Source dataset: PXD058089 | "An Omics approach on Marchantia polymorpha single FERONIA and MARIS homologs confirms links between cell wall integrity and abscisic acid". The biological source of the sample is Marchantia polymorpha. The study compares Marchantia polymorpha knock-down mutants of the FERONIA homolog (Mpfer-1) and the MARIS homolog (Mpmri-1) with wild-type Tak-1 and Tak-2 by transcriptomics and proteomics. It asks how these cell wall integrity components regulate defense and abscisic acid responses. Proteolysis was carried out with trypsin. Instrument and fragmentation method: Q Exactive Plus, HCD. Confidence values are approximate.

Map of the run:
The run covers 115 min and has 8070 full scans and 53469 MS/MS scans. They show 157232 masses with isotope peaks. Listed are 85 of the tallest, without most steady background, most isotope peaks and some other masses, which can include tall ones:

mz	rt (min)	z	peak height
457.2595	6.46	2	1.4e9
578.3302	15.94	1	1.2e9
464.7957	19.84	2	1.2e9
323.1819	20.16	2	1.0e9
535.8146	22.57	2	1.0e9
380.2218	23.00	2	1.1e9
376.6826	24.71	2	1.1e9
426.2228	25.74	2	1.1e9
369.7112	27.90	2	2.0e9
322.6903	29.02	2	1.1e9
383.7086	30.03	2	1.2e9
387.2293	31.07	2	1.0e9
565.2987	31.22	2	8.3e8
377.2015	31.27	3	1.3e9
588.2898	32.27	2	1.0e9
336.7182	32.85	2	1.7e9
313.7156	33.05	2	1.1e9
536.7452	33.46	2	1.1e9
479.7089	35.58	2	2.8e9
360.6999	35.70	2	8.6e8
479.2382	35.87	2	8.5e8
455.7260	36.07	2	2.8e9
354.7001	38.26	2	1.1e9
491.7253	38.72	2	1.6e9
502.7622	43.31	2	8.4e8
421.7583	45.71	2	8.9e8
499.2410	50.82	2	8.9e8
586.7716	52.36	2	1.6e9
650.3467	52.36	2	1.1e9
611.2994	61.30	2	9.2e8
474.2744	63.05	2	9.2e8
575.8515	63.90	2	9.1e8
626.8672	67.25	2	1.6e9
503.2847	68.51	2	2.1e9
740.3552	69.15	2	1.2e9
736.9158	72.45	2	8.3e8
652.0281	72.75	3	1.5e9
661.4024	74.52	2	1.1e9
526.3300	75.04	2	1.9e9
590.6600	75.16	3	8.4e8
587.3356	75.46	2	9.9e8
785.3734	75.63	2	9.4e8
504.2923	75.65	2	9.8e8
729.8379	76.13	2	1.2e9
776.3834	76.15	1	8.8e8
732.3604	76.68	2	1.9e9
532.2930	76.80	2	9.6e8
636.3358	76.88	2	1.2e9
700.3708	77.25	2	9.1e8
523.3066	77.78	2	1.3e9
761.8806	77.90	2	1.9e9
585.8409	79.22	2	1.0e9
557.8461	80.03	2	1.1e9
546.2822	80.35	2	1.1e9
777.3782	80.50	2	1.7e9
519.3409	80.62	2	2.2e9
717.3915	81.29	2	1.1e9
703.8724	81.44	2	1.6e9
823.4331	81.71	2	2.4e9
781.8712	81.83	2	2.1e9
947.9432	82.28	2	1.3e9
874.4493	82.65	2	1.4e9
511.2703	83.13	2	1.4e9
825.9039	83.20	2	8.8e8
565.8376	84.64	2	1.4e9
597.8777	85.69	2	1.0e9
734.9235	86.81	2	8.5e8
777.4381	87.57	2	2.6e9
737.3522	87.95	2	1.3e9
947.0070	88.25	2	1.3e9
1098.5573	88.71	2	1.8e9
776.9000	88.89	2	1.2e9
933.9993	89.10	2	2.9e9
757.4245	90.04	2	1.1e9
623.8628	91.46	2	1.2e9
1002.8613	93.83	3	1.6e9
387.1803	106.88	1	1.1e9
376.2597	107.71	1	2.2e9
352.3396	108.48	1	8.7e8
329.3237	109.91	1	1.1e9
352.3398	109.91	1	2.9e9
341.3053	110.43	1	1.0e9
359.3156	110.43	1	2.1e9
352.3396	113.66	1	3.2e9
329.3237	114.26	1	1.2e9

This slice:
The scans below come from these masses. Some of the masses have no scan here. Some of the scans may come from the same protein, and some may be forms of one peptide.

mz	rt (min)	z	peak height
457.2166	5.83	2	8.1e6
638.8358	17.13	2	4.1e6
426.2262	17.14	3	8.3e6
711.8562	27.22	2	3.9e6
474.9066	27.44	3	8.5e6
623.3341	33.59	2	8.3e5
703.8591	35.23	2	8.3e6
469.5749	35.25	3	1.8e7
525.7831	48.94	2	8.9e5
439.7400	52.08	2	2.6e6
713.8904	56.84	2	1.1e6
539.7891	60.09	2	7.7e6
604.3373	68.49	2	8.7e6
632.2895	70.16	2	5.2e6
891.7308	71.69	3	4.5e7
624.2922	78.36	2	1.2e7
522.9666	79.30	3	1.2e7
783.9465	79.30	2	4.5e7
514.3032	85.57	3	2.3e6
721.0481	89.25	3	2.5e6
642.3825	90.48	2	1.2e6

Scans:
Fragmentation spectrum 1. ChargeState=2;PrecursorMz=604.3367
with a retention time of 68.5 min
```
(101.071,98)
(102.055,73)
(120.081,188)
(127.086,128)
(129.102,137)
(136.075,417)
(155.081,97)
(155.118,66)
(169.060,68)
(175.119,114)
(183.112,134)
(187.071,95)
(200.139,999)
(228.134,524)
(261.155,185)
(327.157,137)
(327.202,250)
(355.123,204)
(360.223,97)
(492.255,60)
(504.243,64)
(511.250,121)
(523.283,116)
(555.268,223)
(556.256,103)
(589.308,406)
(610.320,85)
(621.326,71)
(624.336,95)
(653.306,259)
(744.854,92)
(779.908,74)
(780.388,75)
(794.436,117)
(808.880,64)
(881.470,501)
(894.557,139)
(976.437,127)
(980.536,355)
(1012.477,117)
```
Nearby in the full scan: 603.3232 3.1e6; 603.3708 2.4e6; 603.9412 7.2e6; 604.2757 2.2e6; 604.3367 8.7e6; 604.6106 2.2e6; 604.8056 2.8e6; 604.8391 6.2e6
Candidate peptides:
#1 NLVSGLTYVNK | 0.99
Fragment matches: y(1)-H2O+ (129.102), imm Y (136.075), a(2)+ (200.139), b(2)+ (228.134), y(2)+ (261.155), b(3)+ (327.202), y(3)+ (360.223), y(4)+ (523.283), y(5)+ (624.336), y(7)+ (794.436), y(8)+ (881.470), y(9)+ (980.536)

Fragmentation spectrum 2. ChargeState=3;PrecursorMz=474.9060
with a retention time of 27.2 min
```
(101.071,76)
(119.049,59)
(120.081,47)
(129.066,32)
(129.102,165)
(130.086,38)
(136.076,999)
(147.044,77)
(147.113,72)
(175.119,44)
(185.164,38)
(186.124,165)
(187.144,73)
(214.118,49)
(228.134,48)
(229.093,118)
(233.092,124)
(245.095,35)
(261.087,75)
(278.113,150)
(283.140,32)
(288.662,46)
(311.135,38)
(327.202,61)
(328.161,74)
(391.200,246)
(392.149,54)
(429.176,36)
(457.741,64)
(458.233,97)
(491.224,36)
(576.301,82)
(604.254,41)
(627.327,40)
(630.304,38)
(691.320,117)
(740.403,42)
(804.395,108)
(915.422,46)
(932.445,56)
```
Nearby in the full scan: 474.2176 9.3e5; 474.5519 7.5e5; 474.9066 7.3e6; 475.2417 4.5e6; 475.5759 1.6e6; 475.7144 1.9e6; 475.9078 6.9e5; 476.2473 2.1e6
Candidate peptides:
#1 YNNVQLDGKPM(+15.99)K | 0.99
Fragment matches: imm Q (101.071), y(1)-H2O+ (129.102), y(1)-NH3+ (130.086), imm Y (136.076), y(1)+ (147.113), internal-GK (186.124), internal-NV (214.118), internal-VQ (228.134), internal-NN (229.093), internal-PM(+15.99) (245.095), b(2)-NH3+ (261.087), b(2)+ (278.113), y(5)++ (288.662), y(3)-CH4SO+ (327.202), internal-NNV (328.161), y(3)+ (391.200), y(8)-H2O++ (457.741), y(8)-NH3++ (458.233), b(4)+ (491.224)

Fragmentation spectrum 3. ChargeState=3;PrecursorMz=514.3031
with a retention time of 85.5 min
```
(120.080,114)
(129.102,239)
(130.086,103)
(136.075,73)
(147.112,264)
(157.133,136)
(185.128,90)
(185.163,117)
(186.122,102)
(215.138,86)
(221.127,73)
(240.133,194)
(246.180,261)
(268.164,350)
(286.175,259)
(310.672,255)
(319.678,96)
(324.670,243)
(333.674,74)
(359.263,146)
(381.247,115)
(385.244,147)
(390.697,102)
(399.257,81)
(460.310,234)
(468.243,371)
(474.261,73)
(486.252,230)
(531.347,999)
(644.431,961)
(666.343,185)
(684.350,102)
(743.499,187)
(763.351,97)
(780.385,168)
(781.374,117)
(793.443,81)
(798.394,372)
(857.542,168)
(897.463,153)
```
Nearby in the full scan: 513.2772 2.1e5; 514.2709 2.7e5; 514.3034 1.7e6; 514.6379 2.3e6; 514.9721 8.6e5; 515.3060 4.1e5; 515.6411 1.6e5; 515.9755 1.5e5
Candidate peptides:
#1 EKIDPTNVIATLVK | 0.99
Fragment matches: y(1)-H2O+ (129.102), y(1)-NH3+ (130.086), y(1)+ (147.112), internal-IA-CO (157.133), internal-IA (185.128), internal-TL (215.138), b(2)-H2O+ (240.133), y(2)+ (246.180), internal-IAT-H2O (268.164), internal-IAT (286.175), b(6)-H2O++ (333.674), y(3)+ (359.263), internal-VIAT (385.244), b(7)-H2O++ (390.697), internal-IATL (399.257), y(4)+ (460.310), b(4)-H2O+ (468.243), b(4)+ (486.252), y(5)+ (531.347), y(6)+ (644.431), b(6)-H2O+ (666.343), b(6)+ (684.350), y(7)+ (743.499), b(7)-H2O+ (780.385), b(7)-NH3+ (781.374), b(7)+ (798.394), y(8)+ (857.542), b(8)+ (897.463)

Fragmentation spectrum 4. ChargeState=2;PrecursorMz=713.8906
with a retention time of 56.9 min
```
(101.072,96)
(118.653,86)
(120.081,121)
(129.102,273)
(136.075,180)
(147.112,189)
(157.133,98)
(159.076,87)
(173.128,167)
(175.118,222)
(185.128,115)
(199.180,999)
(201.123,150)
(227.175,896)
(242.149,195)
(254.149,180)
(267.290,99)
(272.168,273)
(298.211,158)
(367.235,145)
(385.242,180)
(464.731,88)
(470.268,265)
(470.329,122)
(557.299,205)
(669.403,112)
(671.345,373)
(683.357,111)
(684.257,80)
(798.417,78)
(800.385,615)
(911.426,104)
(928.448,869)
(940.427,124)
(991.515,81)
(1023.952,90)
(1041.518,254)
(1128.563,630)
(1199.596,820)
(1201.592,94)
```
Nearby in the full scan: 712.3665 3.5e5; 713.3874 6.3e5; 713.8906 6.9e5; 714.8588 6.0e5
Candidate peptides:
#1 LLASLQENSPTPR isolated at M+1 | 0.99
Fragment matches: imm Q (101.072), internal-LA-CO (157.133), internal-AS (159.076), internal-SL-CO (173.128), y(1)+ (175.118), internal-LA (185.128), a(2)+ (199.180), internal-SL (201.123), b(2)+ (227.175), internal-LQ (242.149), y(2)+ (272.168), b(3)+ (298.211), b(4)-H2O+ (367.235), b(4)+ (385.242), y(8)++ (464.731), y(4)+ (470.268), y(5)+ (557.299), y(6)+ (671.345), y(7)+ (800.385), y(8)-NH3+ (911.426), y(8)+ (928.448), y(9)+ (1041.518), y(10)+ (1128.563), y(11)+ (1199.596)

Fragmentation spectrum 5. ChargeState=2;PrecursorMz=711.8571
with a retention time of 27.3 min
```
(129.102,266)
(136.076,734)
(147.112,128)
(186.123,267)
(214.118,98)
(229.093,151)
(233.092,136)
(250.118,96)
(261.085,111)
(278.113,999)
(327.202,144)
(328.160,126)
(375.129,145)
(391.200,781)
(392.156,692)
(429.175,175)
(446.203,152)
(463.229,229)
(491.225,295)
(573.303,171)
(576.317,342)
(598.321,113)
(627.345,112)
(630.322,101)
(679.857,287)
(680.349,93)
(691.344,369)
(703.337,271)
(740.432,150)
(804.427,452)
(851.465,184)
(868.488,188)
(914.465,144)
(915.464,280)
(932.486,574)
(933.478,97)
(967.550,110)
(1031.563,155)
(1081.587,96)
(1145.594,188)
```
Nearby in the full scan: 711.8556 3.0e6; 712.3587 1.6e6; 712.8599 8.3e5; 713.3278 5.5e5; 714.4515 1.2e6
The same neutral mass as scan 2, in a different charge state and at about the same time. Shared peaks include that scan's b(2)+, b(4)+, y(1)+ and y(3)+.
Candidate peptides:
#1 YNNVQLDGKPM(+15.99)K | 0.99
Fragment matches: y(1)-H2O+ (129.102), imm Y (136.076), y(1)+ (147.112), internal-GK (186.123), internal-NV (214.118), internal-NN (229.093), a(2)+ (250.118), b(2)-NH3+ (261.085), b(2)+ (278.113), y(3)-CH4SO+ (327.202), internal-NNV (328.160), b(3)-NH3+ (375.129), y(3)+ (391.200), b(3)+ (392.156), a(4)+ (463.229), b(4)+ (491.225), y(10)++ (573.303), y(5)+ (576.317), y(11)-CH4SO++ (598.321), y(6)-CH4SO+ (627.345), y(11)++ (630.322), precursor-CH4SO++ (679.857), y(6)+ (691.344), precursor-NH3++ (703.337), y(7)-CH4SO+ (740.432), y(7)+ (804.427), y(8)-CH4SO+ (868.488), y(8)-NH3+ (915.464), y(8)+ (932.486), y(9)-CH4SO+ (967.550), y(9)+ (1031.563), y(10)+ (1145.594)

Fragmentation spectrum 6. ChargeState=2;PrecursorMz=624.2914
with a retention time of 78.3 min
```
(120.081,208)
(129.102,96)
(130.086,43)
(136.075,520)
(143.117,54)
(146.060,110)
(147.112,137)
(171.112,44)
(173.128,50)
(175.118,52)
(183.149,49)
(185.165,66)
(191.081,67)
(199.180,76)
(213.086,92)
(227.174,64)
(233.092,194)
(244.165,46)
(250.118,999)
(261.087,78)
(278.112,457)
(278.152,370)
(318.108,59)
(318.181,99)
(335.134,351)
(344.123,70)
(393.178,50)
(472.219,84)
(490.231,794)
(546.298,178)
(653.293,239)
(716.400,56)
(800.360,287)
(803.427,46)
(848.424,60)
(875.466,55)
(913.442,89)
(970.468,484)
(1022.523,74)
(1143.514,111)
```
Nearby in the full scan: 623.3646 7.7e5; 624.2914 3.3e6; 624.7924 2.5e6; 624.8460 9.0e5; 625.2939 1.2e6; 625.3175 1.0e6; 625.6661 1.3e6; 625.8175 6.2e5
Candidate peptides:
#1 NYGLFYPDMK | 0.99
Fragment matches: imm F (120.081), y(1)-H2O+ (129.102), y(1)-NH3+ (130.086), imm Y (136.075), internal-GL-CO (143.117), y(1)+ (147.112), internal-GL (171.112), internal-PD (213.086), a(2)+ (250.118), b(2)-NH3+ (261.087), b(2)+ (278.112), y(2)+ (278.152), b(3)-NH3+ (318.108), internal-GLF (318.181), b(3)+ (335.134), internal-PDM (344.123), y(3)+ (393.178), y(4)-H2O+ (472.219), y(4)+ (490.231), y(5)+ (653.293), y(6)+ (800.360), y(7)+ (913.442), y(8)+ (970.468)

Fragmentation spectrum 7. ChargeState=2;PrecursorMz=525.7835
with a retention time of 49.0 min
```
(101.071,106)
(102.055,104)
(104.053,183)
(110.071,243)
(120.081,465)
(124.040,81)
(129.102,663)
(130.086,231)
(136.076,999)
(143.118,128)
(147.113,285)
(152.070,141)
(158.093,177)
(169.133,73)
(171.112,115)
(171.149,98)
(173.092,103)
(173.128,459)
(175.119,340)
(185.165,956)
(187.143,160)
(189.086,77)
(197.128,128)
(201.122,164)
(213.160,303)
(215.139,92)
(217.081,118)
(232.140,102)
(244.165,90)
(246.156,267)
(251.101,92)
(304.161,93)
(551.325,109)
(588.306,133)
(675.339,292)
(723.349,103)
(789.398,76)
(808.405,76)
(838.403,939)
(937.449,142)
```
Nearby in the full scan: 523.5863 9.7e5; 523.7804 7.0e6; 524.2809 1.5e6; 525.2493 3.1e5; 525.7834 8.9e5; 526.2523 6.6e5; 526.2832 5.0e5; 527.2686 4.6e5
Candidate peptides:
#1 IVYSLNDAR | 0.85
#2 none of these | 0.15
Fragment matches: imm Y (136.076), y(1)-NH3+ (158.093), internal-SL-CO (173.128), y(1)+ (175.119), a(2)+ (185.165), internal-SL (201.122), b(2)+ (213.160), y(2)+ (246.156), internal-YS (251.101), y(5)+ (588.306), y(6)+ (675.339), y(7)+ (838.403)

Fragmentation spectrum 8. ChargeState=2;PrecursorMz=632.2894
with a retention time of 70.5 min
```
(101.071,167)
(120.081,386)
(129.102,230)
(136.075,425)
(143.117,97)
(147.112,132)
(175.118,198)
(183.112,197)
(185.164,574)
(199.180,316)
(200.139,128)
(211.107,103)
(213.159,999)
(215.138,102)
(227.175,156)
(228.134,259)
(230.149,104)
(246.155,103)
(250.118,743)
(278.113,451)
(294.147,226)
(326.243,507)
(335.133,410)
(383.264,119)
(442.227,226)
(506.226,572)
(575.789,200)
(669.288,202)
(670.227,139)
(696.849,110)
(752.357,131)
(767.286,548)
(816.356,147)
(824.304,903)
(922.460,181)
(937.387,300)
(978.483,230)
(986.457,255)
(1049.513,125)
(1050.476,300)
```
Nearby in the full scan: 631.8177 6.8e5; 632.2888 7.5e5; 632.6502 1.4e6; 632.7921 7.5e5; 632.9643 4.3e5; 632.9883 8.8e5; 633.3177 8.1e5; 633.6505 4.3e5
Compared with scan 6, the neutral mass is about 16.00 Da heavier. The peaks in common include that scan's b(2)+, b(3)+ and y(1)+. Moved by the same mass: that scan's y(2)+ to 294.147, y(4)+ to 506.226, y(5)+ to 669.288, y(6)+ to 816.356, y(8)+ to 986.457.
Candidate peptides:
#1 NYGLFYPDM(+15.99)K | 0.99
Fragment matches: imm F (120.081), y(1)-H2O+ (129.102), imm Y (136.075), y(1)+ (147.112), y(2)-CH4SO+ (230.149), a(2)+ (250.118), b(2)+ (278.113), y(2)+ (294.147), b(3)+ (335.133), y(4)-CH4SO+ (442.227), y(4)+ (506.226), y(5)+ (669.288), y(6)-CH4SO+ (752.357), y(6)+ (816.356), y(8)-CH4SO+ (922.460), y(8)+ (986.457)

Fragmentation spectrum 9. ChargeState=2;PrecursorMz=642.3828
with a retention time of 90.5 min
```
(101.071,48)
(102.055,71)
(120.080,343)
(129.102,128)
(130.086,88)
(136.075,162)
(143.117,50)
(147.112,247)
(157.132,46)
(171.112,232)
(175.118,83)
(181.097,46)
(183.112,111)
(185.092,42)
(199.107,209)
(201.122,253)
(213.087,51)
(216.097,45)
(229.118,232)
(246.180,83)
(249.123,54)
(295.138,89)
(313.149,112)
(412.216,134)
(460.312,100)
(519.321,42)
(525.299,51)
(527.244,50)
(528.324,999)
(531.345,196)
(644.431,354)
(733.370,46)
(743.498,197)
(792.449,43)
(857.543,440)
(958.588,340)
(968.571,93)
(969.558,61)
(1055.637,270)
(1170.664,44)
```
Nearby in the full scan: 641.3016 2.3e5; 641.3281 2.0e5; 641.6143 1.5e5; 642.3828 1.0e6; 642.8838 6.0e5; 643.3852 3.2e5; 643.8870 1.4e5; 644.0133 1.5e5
Against scan 3, this peptide measures about 257.14 Da lighter. Recurring here: scan 3's y(1)+, y(2)+, y(4)+, y(5)+, y(6)+, y(7)+ and y(8)+. Moved by the same mass: scan 3's b(4)+ to 229.118 (b(2)+ here).
Candidate peptides:
#1 IDPTNVIATLVK | 0.99
Fragment matches: y(1)-H2O+ (129.102), y(1)-NH3+ (130.086), y(1)+ (147.112), internal-PT-CO (171.112), internal-PT-H2O (181.097), internal-DP-CO (185.092), internal-PT (199.107), a(2)+ (201.122), internal-DP (213.087), internal-TN (216.097), b(2)+ (229.118), y(2)+ (246.180), internal-PTN-H2O (295.138), internal-PTN (313.149), internal-PTNV (412.216), y(4)+ (460.312), y(10)-H2O++ (519.321), internal-PTNVI (525.299), y(10)++ (528.324), y(5)+ (531.345), y(6)+ (644.431), y(7)+ (743.498), y(8)+ (857.543), y(9)+ (958.588), y(10)+ (1055.637), y(11)+ (1170.664)

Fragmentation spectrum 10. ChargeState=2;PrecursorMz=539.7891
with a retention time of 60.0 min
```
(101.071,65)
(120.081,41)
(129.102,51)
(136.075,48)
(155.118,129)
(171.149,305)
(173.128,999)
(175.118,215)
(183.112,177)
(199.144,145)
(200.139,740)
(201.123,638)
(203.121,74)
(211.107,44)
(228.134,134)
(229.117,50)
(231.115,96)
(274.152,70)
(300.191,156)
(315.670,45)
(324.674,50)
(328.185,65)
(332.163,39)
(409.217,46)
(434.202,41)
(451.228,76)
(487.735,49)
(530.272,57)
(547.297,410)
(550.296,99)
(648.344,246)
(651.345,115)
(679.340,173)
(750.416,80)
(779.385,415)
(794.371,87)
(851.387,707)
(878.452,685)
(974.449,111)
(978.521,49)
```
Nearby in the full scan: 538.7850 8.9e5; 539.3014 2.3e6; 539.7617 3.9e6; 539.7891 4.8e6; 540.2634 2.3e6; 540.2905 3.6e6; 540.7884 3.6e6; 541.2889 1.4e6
Candidate peptides:
#1 TVVMTPGFAR | 0.99
Fragment matches: imm F (120.081), a(2)+ (173.128), y(1)+ (175.118), b(2)-H2O+ (183.112), b(2)+ (201.123), internal-VM-CO (203.121), internal-VM (231.115), y(5)++ (274.152), b(3)+ (300.191), y(6)-H2O++ (315.670), y(6)++ (324.674), internal-VMT (332.163), y(5)-NH3+ (530.272), y(5)+ (547.297), y(6)+ (648.344), y(7)+ (779.385), y(8)+ (878.452)
Probable second peptide in the scan: VVEVIEAYR (2+), giving b(2)+ (199.144), b(3)+ (328.185), y(3)+ (409.217), y(5)+ (651.345), y(6)+ (750.416), y(8)+ (978.521)

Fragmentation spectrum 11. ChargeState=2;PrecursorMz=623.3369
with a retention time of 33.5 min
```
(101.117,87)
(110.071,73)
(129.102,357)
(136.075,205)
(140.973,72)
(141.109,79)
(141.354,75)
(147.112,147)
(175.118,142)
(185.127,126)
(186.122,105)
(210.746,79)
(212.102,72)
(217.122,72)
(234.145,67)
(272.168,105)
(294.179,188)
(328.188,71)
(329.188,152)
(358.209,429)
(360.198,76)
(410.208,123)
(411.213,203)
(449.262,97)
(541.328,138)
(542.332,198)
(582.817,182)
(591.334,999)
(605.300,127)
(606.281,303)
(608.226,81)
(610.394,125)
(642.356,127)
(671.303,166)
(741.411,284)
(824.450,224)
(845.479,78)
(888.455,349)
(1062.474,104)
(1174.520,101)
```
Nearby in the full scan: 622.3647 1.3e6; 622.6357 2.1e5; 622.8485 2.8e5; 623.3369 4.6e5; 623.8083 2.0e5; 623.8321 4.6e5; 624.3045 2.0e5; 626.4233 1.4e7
Candidate peptides: no confident match

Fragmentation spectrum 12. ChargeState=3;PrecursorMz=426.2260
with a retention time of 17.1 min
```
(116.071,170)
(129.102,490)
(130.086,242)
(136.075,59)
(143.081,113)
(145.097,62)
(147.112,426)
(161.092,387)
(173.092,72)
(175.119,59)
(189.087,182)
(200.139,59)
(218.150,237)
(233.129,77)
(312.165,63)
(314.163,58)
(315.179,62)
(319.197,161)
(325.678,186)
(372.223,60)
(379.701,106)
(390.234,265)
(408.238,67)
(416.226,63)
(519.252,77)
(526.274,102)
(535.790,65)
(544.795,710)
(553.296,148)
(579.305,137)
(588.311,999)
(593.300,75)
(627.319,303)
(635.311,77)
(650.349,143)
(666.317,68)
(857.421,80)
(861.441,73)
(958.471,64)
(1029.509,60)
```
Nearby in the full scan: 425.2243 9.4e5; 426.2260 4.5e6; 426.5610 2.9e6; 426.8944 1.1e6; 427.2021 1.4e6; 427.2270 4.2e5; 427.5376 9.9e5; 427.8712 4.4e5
Candidate peptides:
#1 TSARPNPYATAK | 0.99
Fragment matches: y(1)-H2O+ (129.102), y(1)-NH3+ (130.086), imm Y (136.075), internal-AT-CO (145.097), y(1)+ (147.112), a(2)+ (161.092), internal-AT (173.092), b(2)+ (189.087), y(2)-H2O+ (200.139), y(2)+ (218.150), b(6)++ (314.163), internal-SAR (315.179), y(3)+ (319.197), y(6)++ (325.678), y(4)-H2O+ (372.223), y(4)+ (390.234), b(4)+ (416.226), y(10)-H2O++ (535.790), y(10)++ (544.795), y(5)+ (553.296), y(11)-H2O++ (579.305), y(11)++ (588.311), b(6)+ (627.319), y(6)+ (650.349), y(8)+ (861.441), b(9)+ (958.471)

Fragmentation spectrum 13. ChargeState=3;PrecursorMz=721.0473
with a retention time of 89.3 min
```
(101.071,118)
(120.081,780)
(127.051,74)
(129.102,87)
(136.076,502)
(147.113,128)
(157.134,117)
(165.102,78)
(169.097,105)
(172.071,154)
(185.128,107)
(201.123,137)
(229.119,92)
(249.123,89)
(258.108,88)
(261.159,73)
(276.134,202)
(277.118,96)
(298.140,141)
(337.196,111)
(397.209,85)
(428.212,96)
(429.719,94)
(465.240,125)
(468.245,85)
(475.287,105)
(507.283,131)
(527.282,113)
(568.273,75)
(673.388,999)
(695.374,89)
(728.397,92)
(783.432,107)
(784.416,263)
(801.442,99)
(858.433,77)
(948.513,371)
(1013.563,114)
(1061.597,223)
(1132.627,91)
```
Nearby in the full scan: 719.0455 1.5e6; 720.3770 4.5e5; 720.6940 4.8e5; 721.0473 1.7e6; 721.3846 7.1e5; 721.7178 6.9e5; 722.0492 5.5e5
Candidate peptides:
#1 GNPAEVALNYALFQPTTQVK | 0.90
Fragment matches: imm Q (101.071), imm F (120.081), y(1)-H2O+ (129.102), imm Y (136.076), y(1)+ (147.113), internal-AL-CO (157.134), internal-PA (169.097), b(2)+ (172.071), internal-AL (185.128), internal-EV-CO (201.123), internal-EV (229.119), internal-LF (261.159), internal-FQ (276.134), internal-PAE (298.140), y(6)++ (337.196), internal-PAEV (397.209), internal-QPTT (428.212), internal-PAEVA (468.245), y(4)+ (475.287), internal-PTTQV (527.282), b(6)+ (568.273), y(6)+ (673.388), y(7)-H2O+ (783.432), y(7)-NH3+ (784.416), y(7)+ (801.442), y(8)+ (948.513), y(9)+ (1061.597), y(10)+ (1132.627)

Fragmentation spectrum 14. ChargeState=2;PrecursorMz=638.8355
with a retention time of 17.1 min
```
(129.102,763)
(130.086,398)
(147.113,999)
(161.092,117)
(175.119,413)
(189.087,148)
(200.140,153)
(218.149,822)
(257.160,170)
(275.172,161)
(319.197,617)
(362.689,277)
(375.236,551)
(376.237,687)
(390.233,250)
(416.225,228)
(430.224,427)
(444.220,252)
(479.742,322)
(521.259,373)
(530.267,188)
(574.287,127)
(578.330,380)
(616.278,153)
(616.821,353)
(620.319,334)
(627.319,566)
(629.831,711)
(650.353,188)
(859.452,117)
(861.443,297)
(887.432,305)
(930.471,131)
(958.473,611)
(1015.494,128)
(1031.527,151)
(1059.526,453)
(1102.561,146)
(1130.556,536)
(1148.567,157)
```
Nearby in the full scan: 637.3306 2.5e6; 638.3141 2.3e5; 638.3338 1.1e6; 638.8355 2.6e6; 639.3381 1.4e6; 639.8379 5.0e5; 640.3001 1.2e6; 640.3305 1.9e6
The same neutral mass as scan 12, at another charge and at about the same time. The peaks in common include scan 12's b(6)+, b(9)+, y(1)+, y(2)+, y(3)+, y(4)+, y(6)+ and y(8)+.
Candidate peptides:
#1 TSARPNPYATAK | 0.99
Fragment matches: y(1)-H2O+ (129.102), y(1)-NH3+ (130.086), y(1)+ (147.113), a(2)+ (161.092), b(2)+ (189.087), y(2)-H2O+ (200.140), y(2)+ (218.149), y(3)+ (319.197), b(7)++ (362.689), y(4)+ (390.233), b(4)+ (416.225), b(8)++ (444.220), b(9)++ (479.742), b(10)-H2O++ (521.259), b(10)++ (530.267), b(6)+ (627.319), precursor-H2O++ (629.831), y(6)+ (650.353), y(8)+ (861.443), b(8)+ (887.432), a(9)+ (930.471), b(9)+ (958.473), a(10)+ (1031.527), b(10)+ (1059.526), a(11)+ (1102.561), b(11)+ (1130.556)

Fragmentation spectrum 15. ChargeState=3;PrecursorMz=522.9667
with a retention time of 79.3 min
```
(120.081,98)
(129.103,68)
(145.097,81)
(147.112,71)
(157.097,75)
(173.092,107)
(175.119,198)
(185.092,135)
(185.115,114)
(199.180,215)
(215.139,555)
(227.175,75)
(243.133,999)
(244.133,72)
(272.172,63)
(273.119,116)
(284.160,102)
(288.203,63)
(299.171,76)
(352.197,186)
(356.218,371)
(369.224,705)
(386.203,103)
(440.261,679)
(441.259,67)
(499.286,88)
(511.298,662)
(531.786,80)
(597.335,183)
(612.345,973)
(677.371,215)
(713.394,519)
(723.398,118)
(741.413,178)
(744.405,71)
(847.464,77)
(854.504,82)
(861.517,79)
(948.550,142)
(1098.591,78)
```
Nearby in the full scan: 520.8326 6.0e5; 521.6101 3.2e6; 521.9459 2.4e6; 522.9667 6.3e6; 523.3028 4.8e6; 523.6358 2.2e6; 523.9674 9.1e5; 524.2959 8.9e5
Candidate peptides:
#1 IELIGTNLTTAAPPR | 0.99
Fragment matches: internal-TA-CO (145.097), internal-TA (173.092), y(1)+ (175.119), y(3)++ (185.115), internal-LI-CO (199.180), a(2)+ (215.139), internal-LI (227.175), b(2)+ (243.133), y(2)+ (272.172), internal-GTN (273.119), y(3)-NH3+ (352.197), b(3)+ (356.218), y(3)+ (369.224), internal-IGTN (386.203), y(4)+ (440.261), y(5)+ (511.298), y(12)-H2O++ (597.335), y(6)+ (612.345), y(7)+ (713.394), b(7)-H2O+ (723.398), b(7)+ (741.413), b(8)+ (854.504), y(11)+ (1098.591)

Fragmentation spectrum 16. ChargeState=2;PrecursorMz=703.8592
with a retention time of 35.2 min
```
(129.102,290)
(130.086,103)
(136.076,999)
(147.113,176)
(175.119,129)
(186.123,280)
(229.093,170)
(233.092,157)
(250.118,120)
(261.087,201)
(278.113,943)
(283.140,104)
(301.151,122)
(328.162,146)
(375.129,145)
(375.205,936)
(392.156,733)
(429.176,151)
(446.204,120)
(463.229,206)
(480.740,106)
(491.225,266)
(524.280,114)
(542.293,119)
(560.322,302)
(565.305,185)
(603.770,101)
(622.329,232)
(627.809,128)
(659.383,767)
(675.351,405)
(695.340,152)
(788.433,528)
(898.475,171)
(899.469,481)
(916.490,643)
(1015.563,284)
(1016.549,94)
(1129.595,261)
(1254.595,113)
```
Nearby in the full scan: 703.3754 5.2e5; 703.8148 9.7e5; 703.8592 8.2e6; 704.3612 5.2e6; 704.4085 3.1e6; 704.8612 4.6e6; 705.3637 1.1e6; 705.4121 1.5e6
Relative to scan 2, this peptide measures about 15.99 Da lighter. The peaks in common include that scan's b(2)+, b(4)+ and y(1)+. Shifted by that mass: scan 2's y(3)+ to 375.205.
Candidate peptides:
#1 YNNVQLDGKPMK | 0.99
Fragment matches: y(1)-H2O+ (129.102), y(1)-NH3+ (130.086), imm Y (136.076), y(1)+ (147.113), internal-GK (186.123), internal-NN (229.093), a(2)+ (250.118), b(2)-NH3+ (261.087), b(2)+ (278.113), internal-DGK (301.151), internal-NNV (328.162), b(3)-NH3+ (375.129), y(3)+ (375.205), b(3)+ (392.156), a(4)+ (463.229), b(4)+ (491.225), y(5)+ (560.322), y(10)++ (565.305), y(11)++ (622.329), y(6)+ (675.351), precursor-NH3++ (695.340), y(7)+ (788.433), y(8)-H2O+ (898.475), y(8)-NH3+ (899.469), y(8)+ (916.490), y(9)+ (1015.563), y(10)+ (1129.595)

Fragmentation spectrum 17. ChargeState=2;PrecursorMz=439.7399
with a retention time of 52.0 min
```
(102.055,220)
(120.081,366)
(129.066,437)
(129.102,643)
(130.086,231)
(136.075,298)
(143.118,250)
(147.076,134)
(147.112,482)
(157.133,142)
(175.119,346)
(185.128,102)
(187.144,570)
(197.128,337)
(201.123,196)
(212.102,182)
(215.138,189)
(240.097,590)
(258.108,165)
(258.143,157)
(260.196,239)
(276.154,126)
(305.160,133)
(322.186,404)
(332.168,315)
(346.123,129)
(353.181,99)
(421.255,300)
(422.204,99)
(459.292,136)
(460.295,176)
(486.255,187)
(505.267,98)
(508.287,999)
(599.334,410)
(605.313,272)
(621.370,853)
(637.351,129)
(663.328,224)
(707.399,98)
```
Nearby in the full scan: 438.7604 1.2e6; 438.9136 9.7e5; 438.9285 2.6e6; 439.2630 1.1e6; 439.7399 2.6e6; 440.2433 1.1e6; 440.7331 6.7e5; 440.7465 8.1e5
Candidate peptides:
#1 EQLSVFR | 0.90
Fragment matches: a(1)+ (102.055), imm F (120.081), y(1)+ (175.119), b(2)-H2O+ (240.097), b(2)+ (258.108), y(2)-NH3+ (305.160), y(2)+ (322.186), b(3)-H2O+ (353.181), y(3)+ (421.255), y(4)+ (508.287), y(5)+ (621.370)

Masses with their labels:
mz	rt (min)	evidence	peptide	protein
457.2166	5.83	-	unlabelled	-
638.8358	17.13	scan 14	TSARPNPYATAK	RRM domain-containing protein (A0A2R6XGL5)
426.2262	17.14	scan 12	TSARPNPYATAK	RRM domain-containing protein (A0A2R6XGL5)
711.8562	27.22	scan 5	YNNVQLDGKPM(+15.99)K	RRM domain-containing protein (A0A2R6XGL5)
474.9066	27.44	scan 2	YNNVQLDGKPM(+15.99)K	RRM domain-containing protein (A0A2R6XGL5)
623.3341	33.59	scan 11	unlabelled	-
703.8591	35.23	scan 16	YNNVQLDGKPMK	RRM domain-containing protein (A0A2R6XGL5)
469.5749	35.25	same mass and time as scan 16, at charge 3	YNNVQLDGKPMK	RRM domain-containing protein (A0A2R6XGL5)
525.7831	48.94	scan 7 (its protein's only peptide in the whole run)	IVYSLNDAR	Sister chromatid cohesion protein (A0A176W8L2) (rests on one peptide)
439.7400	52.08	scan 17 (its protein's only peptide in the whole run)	EQLSVFR	Vacuolar protein sorting-associated protein (A0A176VN24) (rests on one peptide)
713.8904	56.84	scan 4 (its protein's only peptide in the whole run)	LLASLQENSPTPR isolated at M+1	Sister chromatid cohesion protein (A0A176W8L2) (rests on one peptide)
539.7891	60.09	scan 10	TVVMTPGFAR	RRM domain-containing protein (A0A2R6XGL5)
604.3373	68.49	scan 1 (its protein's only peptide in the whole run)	NLVSGLTYVNK	Rho GDP-dissociation inhibitor 1 (A0A176WKZ3) (rests on one peptide)
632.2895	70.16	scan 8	NYGLFYPDM(+15.99)K	glucan endo-1,3-beta-D-glucosidase (A0A176VYF1)
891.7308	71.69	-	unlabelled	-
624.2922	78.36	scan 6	NYGLFYPDMK	glucan endo-1,3-beta-D-glucosidase (A0A176VYF1)
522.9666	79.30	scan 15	IELIGTNLTTAAPPR	RRM domain-containing protein (A0A2R6XGL5)
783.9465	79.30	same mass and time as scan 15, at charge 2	IELIGTNLTTAAPPR	RRM domain-containing protein (A0A2R6XGL5)
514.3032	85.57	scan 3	EKIDPTNVIATLVK	Uncharacterized protein (A0A176WH61)
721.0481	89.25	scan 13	GNPAEVALNYALFQPTTQVK	glucan endo-1,3-beta-D-glucosidase (A0A176VYF1)
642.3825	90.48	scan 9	IDPTNVIATLVK	Uncharacterized protein (A0A176WH61)

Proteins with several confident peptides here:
- Scans 2, 5, 10, 12, 14, 15 and 16: 4 peptides of RRM domain-containing protein (MARPO_0015s0045, A0A2R6XGL5). These scans cover residues 60-71, 167-193 and 209-218 of its 295 residues.
- Scans 3 and 9: 2 peptides of Uncharacterized protein (AXG93_3228s1050, A0A176WH61). These scans cover residues 155-168 of its 294 residues.
- Scans 4 and 7: 2 peptides of Sister chromatid cohesion protein (AXG93_3036s1100, A0A176W8L2). These scans cover residues 883-895 and 1689-1697 of its 1847 residues.
- Scans 6, 8 and 13: 2 peptides of glucan endo-1,3-beta-D-glucosidase (AXG93_2145s1230, A0A176VYF1). These scans cover residues 288-307 and 411-420 of its 538 residues.